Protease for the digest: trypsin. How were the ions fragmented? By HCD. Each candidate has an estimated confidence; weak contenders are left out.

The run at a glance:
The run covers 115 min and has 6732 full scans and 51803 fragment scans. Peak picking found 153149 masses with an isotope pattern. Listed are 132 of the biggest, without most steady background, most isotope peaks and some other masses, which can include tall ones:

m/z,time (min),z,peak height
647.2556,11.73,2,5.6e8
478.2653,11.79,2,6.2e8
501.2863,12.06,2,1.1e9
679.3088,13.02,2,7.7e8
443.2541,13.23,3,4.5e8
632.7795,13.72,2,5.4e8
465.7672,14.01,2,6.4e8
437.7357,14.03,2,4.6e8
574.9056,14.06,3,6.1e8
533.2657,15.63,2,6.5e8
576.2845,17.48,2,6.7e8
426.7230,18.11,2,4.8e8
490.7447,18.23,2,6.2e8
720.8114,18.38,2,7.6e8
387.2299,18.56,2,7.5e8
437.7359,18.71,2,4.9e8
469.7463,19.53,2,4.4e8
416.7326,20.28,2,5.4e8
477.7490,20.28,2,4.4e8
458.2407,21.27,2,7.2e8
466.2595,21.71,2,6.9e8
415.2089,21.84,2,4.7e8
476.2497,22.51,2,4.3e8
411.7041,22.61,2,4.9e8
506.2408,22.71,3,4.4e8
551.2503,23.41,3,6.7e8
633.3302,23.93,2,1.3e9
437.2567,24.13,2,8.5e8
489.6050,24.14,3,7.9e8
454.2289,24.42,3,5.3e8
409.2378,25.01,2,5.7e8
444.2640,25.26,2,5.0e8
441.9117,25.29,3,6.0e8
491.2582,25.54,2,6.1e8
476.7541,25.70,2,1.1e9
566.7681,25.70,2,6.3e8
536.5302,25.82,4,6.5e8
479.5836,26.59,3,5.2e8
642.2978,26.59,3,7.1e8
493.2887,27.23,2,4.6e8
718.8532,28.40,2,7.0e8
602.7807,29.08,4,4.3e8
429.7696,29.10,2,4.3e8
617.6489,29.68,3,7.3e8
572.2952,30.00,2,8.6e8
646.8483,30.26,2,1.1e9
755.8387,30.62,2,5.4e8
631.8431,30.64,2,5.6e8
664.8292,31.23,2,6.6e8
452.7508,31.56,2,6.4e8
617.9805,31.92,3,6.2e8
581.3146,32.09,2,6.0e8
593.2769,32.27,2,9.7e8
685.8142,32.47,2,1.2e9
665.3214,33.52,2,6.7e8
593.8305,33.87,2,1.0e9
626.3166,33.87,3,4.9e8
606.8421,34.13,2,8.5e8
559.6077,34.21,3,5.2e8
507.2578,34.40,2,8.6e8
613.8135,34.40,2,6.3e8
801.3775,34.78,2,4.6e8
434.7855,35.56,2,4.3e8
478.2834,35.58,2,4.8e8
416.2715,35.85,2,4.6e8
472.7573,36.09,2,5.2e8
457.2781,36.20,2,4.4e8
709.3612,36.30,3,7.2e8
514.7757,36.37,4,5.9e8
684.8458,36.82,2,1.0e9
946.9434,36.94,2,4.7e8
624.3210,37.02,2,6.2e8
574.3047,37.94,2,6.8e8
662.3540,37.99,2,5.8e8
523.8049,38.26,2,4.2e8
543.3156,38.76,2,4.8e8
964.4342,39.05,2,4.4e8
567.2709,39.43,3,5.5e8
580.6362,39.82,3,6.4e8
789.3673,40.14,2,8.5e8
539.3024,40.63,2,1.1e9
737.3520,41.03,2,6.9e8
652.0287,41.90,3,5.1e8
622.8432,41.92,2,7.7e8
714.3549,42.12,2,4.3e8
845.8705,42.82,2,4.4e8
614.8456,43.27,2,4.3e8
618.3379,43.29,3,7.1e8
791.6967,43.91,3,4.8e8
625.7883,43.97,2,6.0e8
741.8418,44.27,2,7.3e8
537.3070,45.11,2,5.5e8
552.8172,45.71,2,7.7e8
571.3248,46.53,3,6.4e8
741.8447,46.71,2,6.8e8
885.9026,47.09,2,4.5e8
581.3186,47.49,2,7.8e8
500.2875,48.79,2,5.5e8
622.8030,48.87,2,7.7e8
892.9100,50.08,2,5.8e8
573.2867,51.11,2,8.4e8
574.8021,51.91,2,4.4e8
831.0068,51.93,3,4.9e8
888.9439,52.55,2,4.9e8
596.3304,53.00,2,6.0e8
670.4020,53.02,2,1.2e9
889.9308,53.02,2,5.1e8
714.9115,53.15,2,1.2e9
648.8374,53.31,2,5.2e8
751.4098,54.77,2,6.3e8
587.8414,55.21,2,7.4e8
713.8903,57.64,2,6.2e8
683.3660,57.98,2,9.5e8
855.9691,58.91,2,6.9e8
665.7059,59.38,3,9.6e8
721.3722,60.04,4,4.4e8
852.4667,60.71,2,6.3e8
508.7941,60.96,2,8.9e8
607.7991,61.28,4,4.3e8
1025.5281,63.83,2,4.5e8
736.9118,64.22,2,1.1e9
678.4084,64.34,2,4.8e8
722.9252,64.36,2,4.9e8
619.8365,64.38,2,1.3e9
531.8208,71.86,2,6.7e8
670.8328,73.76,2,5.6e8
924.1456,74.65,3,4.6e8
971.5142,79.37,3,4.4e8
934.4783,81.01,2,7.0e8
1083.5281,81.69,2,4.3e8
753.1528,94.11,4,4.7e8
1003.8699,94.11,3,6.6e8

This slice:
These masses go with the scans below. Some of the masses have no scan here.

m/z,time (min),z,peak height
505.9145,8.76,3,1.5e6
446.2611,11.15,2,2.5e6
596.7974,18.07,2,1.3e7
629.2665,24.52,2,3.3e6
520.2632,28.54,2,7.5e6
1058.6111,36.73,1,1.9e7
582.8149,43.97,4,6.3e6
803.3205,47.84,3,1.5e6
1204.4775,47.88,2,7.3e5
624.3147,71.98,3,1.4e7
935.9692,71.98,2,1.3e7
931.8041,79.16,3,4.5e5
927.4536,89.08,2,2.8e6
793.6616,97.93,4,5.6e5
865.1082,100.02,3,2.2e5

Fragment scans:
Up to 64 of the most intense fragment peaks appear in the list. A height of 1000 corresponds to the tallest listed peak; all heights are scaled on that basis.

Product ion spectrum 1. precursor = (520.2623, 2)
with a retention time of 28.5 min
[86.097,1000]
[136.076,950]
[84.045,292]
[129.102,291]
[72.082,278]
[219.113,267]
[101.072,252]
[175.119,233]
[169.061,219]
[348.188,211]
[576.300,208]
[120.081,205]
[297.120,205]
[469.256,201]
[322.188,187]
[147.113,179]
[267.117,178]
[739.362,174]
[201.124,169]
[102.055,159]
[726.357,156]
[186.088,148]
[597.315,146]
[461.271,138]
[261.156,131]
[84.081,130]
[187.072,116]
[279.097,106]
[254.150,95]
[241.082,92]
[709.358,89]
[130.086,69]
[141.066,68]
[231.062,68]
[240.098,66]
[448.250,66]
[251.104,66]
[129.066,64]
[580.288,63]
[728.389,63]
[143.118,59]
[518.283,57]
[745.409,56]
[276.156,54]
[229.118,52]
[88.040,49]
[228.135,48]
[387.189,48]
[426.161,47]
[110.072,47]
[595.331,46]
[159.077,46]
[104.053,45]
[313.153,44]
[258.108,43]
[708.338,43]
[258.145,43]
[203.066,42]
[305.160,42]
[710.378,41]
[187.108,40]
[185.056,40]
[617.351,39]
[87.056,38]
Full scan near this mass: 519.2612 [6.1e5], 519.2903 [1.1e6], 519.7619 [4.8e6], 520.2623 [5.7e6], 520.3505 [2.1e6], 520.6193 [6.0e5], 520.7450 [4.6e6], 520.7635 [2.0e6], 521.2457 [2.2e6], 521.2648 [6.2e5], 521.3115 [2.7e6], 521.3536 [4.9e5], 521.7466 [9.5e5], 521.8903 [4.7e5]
Explained peaks: 147.113 [y1] | 276.156 [y2] | 518.283 [y4] | 617.351 [y5] | 745.409 [y6] | 129.102 [y1-H2O] | 130.086 [y1-NH3] | 258.145 [y2-H2O] | 387.189 [y3-H2O] | 728.389 [y6-NH3] | 267.117 [a2] | 72.082 [imm V] | 84.045 [imm E-H2O] | 84.081 [imm K-NH3] | 86.097 [imm L/I] | 101.072 [imm Q] | 102.055 [imm E] | 104.053 [imm M] | 136.076 [imm Y]
Proposed peptide: YMQVLEEK
Chance of being right: 95%
Probable second peptide in the scan: EGIYDISNK/2 at m/z 519.76, with 187.072 [b2] | 261.156 [y2] | 348.188 [y3] | 461.271 [y4] | 576.300 [y5] | 739.362 [y6]

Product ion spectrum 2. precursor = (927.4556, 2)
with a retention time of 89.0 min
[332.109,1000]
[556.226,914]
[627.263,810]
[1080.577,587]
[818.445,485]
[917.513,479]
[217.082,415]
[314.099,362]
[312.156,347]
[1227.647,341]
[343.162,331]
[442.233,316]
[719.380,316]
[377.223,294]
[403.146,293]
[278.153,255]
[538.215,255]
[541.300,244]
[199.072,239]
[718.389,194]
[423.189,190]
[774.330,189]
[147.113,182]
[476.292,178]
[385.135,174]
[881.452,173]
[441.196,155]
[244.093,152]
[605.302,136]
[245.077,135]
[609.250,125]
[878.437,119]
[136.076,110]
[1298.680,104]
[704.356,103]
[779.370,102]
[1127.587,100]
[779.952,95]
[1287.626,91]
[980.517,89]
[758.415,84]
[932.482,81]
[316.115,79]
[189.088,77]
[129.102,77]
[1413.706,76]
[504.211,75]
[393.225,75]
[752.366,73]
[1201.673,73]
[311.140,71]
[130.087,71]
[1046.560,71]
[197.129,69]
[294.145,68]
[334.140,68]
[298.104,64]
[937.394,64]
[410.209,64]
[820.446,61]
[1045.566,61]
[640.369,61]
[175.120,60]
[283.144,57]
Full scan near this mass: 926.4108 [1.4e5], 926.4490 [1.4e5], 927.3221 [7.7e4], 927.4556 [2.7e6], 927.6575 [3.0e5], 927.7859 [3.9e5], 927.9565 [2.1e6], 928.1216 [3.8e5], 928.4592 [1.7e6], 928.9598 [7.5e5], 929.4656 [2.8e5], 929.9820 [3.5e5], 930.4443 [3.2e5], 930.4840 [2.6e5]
Explained peaks: 147.113 [y1] | 278.153 [y2] | 377.223 [y3] | 476.292 [y4] | 719.380 [y6] | 818.445 [y7] | 917.513 [y8] | 1080.577 [y9] | 1227.647 [y10] | 1298.680 [y11] | 1413.706 [y12] | 312.156 [b3] | 441.196 [b4] | 556.226 [b5] | 627.263 [b6] | 774.330 [b7] | 937.394 [b8] | 129.102 [y1-H2O] | 130.087 [y1-NH3] | 294.145 [b3-H2O] | 423.189 [b4-H2O] | 538.215 [b5-H2O] | 609.250 [b6-H2O] | 197.129 [a2] | 189.088 [internal SE-CO] | 199.072 [internal SE-H2O] | 217.082 [internal SE] | 244.093 [internal NE] | 245.077 [internal ED] | 283.144 [internal FY-CO] | 298.104 [internal EDA-H2O] | 311.140 [internal FY] | 314.099 [internal SED-H2O] | 316.115 [internal EDA] | 332.109 [internal SED] | 334.140 [internal DAF] | 343.162 [internal VNE] | 403.146 [internal SEDA] | 410.209 [internal FYV] | 442.233 [internal VVNE] | 136.076 [imm Y]
Proposed peptide: [Gln->pyro-Glu]-QISEDAFYVVNEVVMK
Chance of being right: 99%

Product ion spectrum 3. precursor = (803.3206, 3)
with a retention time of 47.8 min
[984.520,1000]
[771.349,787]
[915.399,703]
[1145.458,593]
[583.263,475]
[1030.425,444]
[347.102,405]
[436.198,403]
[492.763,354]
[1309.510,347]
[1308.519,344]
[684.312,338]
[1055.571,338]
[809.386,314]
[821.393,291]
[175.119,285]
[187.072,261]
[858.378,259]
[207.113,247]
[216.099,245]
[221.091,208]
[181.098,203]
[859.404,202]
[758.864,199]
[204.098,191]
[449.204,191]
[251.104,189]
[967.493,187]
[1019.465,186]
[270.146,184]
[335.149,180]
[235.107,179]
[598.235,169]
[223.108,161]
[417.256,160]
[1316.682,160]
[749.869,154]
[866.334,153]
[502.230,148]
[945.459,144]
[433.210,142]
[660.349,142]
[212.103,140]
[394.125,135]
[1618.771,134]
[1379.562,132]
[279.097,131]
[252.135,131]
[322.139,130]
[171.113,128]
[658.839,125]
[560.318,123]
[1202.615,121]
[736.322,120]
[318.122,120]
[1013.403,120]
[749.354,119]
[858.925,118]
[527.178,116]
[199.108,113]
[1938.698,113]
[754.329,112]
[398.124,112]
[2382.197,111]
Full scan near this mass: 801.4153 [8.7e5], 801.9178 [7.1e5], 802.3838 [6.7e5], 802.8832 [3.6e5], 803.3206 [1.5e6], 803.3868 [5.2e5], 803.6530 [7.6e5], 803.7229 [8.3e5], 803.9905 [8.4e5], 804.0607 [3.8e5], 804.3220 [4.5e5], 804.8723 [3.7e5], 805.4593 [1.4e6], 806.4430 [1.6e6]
Explained peaks: 175.119 [y1] | 335.149 [y2] | 436.198 [y3] | 583.263 [y4] | 684.312 [y5] | 771.349 [y6] | 858.378 [y7] | 915.399 [y8] | 1030.425 [y9] | 1145.458 [y10] | 1308.519 [y11] | 1379.562 [y12] | 187.072 [b2] | 347.102 [b3] | 866.334 [b8] | 318.122 [y2-NH3] | 449.204 [y8-H2O++] | 1013.403 [y9-NH3] | 598.235 [b6-H2O] | 171.113 [internal PT-CO] | 181.098 [internal PT-H2O] | 199.108 [internal PT] | 207.113 [internal AY-CO] | 223.108 [internal YS-CO] | 235.107 [internal AY] | 251.104 [internal YS] | 252.135 [internal PTA-H2O] | 270.146 [internal PTA] | 279.097 [internal YD] | 322.139 [internal AYS] | 394.125 [internal YDD] | 433.210 [internal PTAY]
Proposed peptide: DAC[Carbamidomethyl]PTAYSYAYDDGSSTFTC[Carbamidomethyl]R
Chance of being right: 99%

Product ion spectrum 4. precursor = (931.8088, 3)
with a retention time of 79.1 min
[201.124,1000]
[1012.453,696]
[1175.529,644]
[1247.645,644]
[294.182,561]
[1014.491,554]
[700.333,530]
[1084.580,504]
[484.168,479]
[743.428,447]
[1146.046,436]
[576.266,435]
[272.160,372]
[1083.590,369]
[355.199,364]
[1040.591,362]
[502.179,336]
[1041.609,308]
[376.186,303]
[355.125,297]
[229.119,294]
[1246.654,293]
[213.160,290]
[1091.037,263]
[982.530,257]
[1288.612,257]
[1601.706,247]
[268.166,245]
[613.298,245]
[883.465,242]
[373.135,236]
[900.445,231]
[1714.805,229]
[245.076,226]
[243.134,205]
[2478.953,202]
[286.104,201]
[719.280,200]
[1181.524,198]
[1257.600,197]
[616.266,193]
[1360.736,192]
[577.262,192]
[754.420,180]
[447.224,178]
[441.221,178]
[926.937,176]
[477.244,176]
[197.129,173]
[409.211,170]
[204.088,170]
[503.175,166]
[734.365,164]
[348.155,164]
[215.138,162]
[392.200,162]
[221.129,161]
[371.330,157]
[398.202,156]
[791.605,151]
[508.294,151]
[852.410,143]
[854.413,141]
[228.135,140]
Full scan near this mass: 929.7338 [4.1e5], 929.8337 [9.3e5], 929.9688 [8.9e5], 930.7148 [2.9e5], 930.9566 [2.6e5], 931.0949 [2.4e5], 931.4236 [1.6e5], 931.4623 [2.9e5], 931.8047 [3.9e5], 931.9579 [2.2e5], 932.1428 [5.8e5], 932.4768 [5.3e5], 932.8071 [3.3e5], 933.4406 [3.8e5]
Explained peaks: 294.182 [y2] | 409.211 [y3] | 613.298 [y5] | 700.333 [y6] | 900.445 [y8] | 1014.491 [y9] | 1714.805 [y15] | 201.124 [b2] | 272.160 [b3] | 398.202 [y7-H2O++] | 1146.046 [y21-NH3++] | 355.199 [b4-H2O]
Proposed peptide: SLATLQAGSLHLTEDEINSISGFDFK
Chance of being right: 90%
Probable second peptide in the scan: DIFAEIYPEYEAEFK/2 at m/z 932.44, with 229.119 [b2] | 376.186 [b3] | 447.224 [b4] | 576.266 [b5] | 852.410 [b7] | 1175.529 [y9] | 1288.612 [y10]

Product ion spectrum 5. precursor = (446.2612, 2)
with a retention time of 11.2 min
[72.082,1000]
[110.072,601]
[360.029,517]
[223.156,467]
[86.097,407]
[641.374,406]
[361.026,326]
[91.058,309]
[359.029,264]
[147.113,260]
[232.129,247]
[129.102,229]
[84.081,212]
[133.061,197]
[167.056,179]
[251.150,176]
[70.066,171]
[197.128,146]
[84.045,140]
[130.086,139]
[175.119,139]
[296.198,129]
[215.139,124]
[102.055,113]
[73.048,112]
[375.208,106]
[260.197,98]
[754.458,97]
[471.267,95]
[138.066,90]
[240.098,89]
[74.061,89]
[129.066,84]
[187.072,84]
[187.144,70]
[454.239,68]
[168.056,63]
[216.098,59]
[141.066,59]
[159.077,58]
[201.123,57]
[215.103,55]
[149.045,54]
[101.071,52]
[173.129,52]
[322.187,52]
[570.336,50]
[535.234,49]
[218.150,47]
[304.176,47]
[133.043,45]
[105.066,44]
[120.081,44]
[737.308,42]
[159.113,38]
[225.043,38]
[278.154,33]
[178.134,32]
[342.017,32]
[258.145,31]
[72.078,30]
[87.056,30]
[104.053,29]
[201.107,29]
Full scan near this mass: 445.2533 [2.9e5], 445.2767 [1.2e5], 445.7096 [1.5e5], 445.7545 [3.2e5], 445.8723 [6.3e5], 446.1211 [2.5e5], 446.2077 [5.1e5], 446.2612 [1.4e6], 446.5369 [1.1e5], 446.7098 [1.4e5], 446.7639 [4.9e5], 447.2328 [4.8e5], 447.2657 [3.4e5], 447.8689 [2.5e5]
Explained peaks: 175.119 [y1] | 471.267 [y4] | 570.336 [y5] | 641.374 [y6] | 754.458 [y7] | 251.150 [b2] | 322.187 [b3] | 454.239 [y4-NH3] | 304.176 [b3-H2O] | 223.156 [a2] | 197.128 [internal VP] | 70.066 [imm P] | 72.082 [imm V] | 84.045 [imm Q-NH3] | 86.097 [imm L/I] | 101.071 [imm Q] | 110.072 [imm H]
Proposed peptide: HIAVPAQR
Chance of being right: 99%

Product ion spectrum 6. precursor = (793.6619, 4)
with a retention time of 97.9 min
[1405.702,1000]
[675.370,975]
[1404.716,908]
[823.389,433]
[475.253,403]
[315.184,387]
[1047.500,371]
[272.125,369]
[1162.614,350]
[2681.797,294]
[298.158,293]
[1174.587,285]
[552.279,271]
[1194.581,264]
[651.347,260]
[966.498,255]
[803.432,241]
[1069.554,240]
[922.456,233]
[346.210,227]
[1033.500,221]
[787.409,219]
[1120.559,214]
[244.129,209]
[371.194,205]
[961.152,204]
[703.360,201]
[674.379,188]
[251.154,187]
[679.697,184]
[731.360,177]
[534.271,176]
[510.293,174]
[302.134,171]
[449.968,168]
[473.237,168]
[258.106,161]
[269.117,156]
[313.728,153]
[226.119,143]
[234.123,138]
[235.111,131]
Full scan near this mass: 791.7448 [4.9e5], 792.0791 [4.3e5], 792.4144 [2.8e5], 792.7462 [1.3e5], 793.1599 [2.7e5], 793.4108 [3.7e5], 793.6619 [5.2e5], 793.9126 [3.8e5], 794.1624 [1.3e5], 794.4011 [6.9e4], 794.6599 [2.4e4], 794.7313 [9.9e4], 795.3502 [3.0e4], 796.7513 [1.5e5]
Explained peaks: 346.210 [y3] | 475.253 [y4] | 675.370 [y6] | 803.432 [y7] | 1047.500 [y9] | 1194.581 [y10] | 1404.716 [y12] | 272.125 [b3] | 823.389 [b8] | 922.456 [b9] | 244.129 [a3] | 302.134 [internal VDS] | 371.194 [internal LEQ]
Proposed peptide: DGVDSVIHVLSDTIWKPIFDEQSLEQAK as its M+2 isotope
Chance of being right: 90%

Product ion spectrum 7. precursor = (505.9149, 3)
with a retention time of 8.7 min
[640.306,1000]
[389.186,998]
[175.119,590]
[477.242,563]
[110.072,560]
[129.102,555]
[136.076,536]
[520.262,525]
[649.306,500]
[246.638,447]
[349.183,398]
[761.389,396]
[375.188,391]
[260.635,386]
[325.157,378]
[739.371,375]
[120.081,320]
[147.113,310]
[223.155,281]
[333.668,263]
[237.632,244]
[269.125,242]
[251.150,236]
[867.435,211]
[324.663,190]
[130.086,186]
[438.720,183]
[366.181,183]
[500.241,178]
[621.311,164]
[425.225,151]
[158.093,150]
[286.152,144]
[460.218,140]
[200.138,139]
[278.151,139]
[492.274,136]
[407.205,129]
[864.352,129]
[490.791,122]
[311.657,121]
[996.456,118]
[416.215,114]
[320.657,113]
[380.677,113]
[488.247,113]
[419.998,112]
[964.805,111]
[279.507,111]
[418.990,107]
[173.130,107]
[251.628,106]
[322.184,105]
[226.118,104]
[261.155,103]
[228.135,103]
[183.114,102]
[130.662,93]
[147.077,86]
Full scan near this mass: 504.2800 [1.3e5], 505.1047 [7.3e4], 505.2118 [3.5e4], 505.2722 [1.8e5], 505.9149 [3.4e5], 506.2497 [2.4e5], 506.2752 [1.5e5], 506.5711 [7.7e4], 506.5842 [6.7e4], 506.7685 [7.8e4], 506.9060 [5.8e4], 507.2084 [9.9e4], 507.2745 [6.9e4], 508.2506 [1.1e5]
Explained peaks: 175.119 [y1] | 349.183 [y3] | 477.242 [y4] | 640.306 [y5] | 320.657 [y5++] | 739.371 [y6] | 867.435 [y7] | 286.152 [b2] | 520.262 [b4] | 260.635 [b4++] | 649.306 [b5] | 325.157 [b5++] | 389.186 [b6++] | 438.720 [b7++] | 158.093 [y1-NH3] | 460.218 [y4-NH3] | 269.125 [b2-NH3] | 366.181 [b3-NH3] | 251.628 [b4-H2O++] | 380.677 [b6-NH3++] | 621.311 [a5] | 500.241 [precursor-NH3+++] | 200.138 [internal QV-CO] | 228.135 [internal QV] | 110.072 [imm H] | 136.076 [imm Y]
Proposed peptide: ERPHEQVYQSSR
Chance of being right: 99%

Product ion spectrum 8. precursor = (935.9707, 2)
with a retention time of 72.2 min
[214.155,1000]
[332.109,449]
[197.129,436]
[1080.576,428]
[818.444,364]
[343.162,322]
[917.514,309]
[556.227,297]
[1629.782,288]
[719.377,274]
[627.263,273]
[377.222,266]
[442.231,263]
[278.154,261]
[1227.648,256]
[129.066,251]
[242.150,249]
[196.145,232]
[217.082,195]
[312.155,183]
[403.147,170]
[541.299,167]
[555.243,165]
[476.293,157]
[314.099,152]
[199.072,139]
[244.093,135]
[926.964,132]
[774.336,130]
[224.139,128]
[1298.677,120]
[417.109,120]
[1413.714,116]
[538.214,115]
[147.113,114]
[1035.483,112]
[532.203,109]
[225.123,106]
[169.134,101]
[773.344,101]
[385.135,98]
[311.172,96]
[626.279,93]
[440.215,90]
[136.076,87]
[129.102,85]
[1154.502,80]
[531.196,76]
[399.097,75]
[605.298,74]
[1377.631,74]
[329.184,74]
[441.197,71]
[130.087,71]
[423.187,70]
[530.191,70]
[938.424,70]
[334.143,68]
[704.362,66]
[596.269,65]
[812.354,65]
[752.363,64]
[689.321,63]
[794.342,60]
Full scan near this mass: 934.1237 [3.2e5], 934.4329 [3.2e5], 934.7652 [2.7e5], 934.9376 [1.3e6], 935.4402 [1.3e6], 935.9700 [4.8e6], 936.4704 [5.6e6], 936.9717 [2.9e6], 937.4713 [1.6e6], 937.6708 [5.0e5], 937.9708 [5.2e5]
Compared with scan 2, the neutral mass is about 17.03 Da heavier. Recurring here: that scan's y4, y6, y7, y8, y9, y10, y11 and y12. Moved by the same mass: that scan's b3 to 329.184.
Explained peaks: 147.113 [y1] | 278.154 [y2] | 377.222 [y3] | 476.293 [y4] | 719.377 [y6] | 818.444 [y7] | 917.514 [y8] | 1080.576 [y9] | 1227.648 [y10] | 1298.677 [y11] | 1413.714 [y12] | 1629.782 [y14] | 242.150 [b2] | 329.184 [b3] | 129.102 [y1-H2O] | 130.087 [y1-NH3] | 224.139 [b2-H2O] | 225.123 [b2-NH3] | 311.172 [b3-H2O] | 312.155 [b3-NH3] | 440.215 [b4-H2O] | 441.197 [b4-NH3] | 555.243 [b5-H2O] | 556.227 [b5-NH3] | 626.279 [b6-H2O] | 627.263 [b6-NH3] | 773.344 [b7-H2O] | 774.336 [b7-NH3] | 1035.483 [b9-H2O] | 1377.631 [b12-H2O] | 214.155 [a2] | 926.964 [precursor-H2O++] | 199.072 [internal SE-H2O] | 217.082 [internal SE] | 244.093 [internal NE] | 314.099 [internal SED-H2O] | 332.109 [internal SED] | 334.143 [internal DAF] | 343.162 [internal VNE] | 403.147 [internal SEDA] | 442.231 [internal VVNE] | 136.076 [imm Y]
Proposed peptide: QISEDAFYVVNEVVMK
Chance of being right: 99%

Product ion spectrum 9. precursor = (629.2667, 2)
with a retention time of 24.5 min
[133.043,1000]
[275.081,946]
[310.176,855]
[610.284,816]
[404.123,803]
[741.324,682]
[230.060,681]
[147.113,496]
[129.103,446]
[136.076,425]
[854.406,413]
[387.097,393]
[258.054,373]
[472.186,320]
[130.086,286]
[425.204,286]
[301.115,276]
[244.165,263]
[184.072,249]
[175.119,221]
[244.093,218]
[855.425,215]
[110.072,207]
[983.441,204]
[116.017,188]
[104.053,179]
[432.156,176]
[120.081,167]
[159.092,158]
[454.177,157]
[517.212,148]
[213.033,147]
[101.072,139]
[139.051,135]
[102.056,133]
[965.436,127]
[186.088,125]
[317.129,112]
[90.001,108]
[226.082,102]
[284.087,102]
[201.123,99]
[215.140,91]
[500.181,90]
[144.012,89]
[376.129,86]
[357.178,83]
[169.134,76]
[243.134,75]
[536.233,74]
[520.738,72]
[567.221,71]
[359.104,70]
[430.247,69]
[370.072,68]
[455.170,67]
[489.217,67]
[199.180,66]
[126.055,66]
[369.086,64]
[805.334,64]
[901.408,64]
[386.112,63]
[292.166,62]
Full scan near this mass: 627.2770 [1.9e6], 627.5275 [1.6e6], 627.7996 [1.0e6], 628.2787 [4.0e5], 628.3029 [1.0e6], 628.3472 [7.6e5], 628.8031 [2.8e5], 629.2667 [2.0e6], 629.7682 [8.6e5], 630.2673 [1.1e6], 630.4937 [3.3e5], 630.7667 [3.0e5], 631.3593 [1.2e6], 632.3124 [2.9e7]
Explained peaks: 147.113 [y1] | 310.176 [y2] | 425.204 [y3] | 610.284 [y5] | 741.324 [y6] | 854.406 [y7] | 275.081 [b2] | 404.123 [b3] | 517.212 [b4] | 129.103 [y1-H2O] | 130.086 [y1-NH3] | 292.166 [y2-H2O] | 536.233 [y4-NH3] | 965.436 [y8-H2O] | 258.054 [b2-NH3] | 386.112 [b3-H2O] | 387.097 [b3-NH3] | 500.181 [b4-NH3] | 133.043 [a1] | 376.129 [a3] | 489.217 [a4] | 186.088 [internal GQ] | 215.140 [internal EL-CO] | 226.082 [internal NE-H2O] | 243.134 [internal EL] | 244.093 [internal NE] | 301.115 [internal GQD] | 317.129 [internal MGQ] | 357.178 [internal NEL] | 432.156 [internal MGQD] | 101.072 [imm Q] | 102.056 [imm E] | 104.053 [imm M] | 136.076 [imm Y]
Proposed peptide: C[Carbamidomethyl]NELMGQDYK
Chance of being right: 99%

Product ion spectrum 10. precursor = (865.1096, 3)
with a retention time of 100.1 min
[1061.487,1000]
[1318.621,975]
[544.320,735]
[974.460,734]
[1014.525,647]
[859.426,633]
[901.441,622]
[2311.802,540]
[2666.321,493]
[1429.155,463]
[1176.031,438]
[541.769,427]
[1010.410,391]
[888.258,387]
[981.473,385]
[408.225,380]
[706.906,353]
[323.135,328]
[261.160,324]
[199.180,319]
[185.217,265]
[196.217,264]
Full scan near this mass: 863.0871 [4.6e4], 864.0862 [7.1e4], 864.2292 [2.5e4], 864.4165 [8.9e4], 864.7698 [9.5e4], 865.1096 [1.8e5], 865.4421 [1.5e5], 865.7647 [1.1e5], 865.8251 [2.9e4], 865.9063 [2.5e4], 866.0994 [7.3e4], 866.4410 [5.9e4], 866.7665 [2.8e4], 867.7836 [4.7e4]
Explained peaks: 544.320 [y4] | 859.426 [y7] | 974.460 [y8] | 1061.487 [y9] | 1318.621 [y12] | 901.441 [b8] | 1014.525 [b9] | 323.135 [b3-H2O] | 261.160 [internal IF]
Proposed peptide: EPNINSFVIFIGSLSDEADQLQR as its M+1 isotope
Chance of being right: 90%

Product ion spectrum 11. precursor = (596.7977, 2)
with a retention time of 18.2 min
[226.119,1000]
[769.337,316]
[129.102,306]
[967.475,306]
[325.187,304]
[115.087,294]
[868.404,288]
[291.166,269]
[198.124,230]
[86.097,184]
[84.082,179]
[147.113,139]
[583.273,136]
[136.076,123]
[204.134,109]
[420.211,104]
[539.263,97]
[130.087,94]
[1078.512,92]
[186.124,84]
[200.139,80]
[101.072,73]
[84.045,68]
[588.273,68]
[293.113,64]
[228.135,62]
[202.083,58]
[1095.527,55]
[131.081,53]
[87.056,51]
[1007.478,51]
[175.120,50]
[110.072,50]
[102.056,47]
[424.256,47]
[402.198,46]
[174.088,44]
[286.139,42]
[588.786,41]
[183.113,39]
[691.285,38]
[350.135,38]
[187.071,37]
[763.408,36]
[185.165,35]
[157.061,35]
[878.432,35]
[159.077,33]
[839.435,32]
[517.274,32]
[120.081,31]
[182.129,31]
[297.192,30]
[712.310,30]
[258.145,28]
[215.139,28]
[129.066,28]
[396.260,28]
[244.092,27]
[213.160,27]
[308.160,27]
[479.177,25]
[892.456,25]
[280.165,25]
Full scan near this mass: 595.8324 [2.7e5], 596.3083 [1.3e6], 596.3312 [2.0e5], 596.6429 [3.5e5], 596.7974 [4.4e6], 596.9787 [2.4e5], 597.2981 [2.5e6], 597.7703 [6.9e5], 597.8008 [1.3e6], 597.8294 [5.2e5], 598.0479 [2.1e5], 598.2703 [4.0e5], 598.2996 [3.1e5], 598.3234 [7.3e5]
Explained peaks: 147.113 [y1] | 204.134 [y2] | 291.166 [y3] | 420.211 [y4] | 583.273 [y5] | 712.310 [y6] | 769.337 [y7] | 868.404 [y8] | 967.475 [y9] | 1095.527 [y10] | 226.119 [b2] | 325.187 [b3] | 424.256 [b4] | 129.102 [y1-H2O] | 130.087 [y1-NH3] | 186.124 [y2-H2O] | 402.198 [y4-H2O] | 1078.512 [y10-NH3] | 539.263 [y10-H2O++] | 308.160 [b3-NH3] | 198.124 [a2] | 297.192 [a3] | 396.260 [a4] | 159.077 [internal GE-CO] | 187.071 [internal GE] | 200.139 [internal QV-CO] | 228.135 [internal QV] | 286.139 [internal VGE] | 293.113 [internal EY] | 350.135 [internal GEY] | 479.177 [internal GEYE] | 84.045 [imm E-H2O] | 84.082 [imm K-NH3] | 101.072 [imm Q] | 102.056 [imm E] | 136.076 [imm Y]
Proposed peptide: PQVVGEYESGK
Chance of being right: 99%

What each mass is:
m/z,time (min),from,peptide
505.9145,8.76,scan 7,ERPHEQVYQSSR
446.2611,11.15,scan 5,HIAVPAQR
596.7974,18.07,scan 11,PQVVGEYESGK
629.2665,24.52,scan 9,C[Carbamidomethyl]NELMGQDYK
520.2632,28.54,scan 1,YMQVLEEK
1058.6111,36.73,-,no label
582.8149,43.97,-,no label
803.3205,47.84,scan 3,DAC[Carbamidomethyl]PTAYSYAYDDGSSTFTC[Carbamidomethyl]R
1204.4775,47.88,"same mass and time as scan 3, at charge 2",DAC[Carbamidomethyl]PTAYSYAYDDGSSTFTC[Carbamidomethyl]R
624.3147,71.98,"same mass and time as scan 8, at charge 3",QISEDAFYVVNEVVMK
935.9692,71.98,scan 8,QISEDAFYVVNEVVMK
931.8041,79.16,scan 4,SLATLQAGSLHLTEDEINSISGFDFK
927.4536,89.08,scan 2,[Gln->pyro-Glu]-QISEDAFYVVNEVVMK
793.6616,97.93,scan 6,DGVDSVIHVLSDTIWKPIFDEQSLEQAK as its M+2 isotope
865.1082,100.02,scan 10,EPNINSFVIFIGSLSDEADQLQR as its M+1 isotope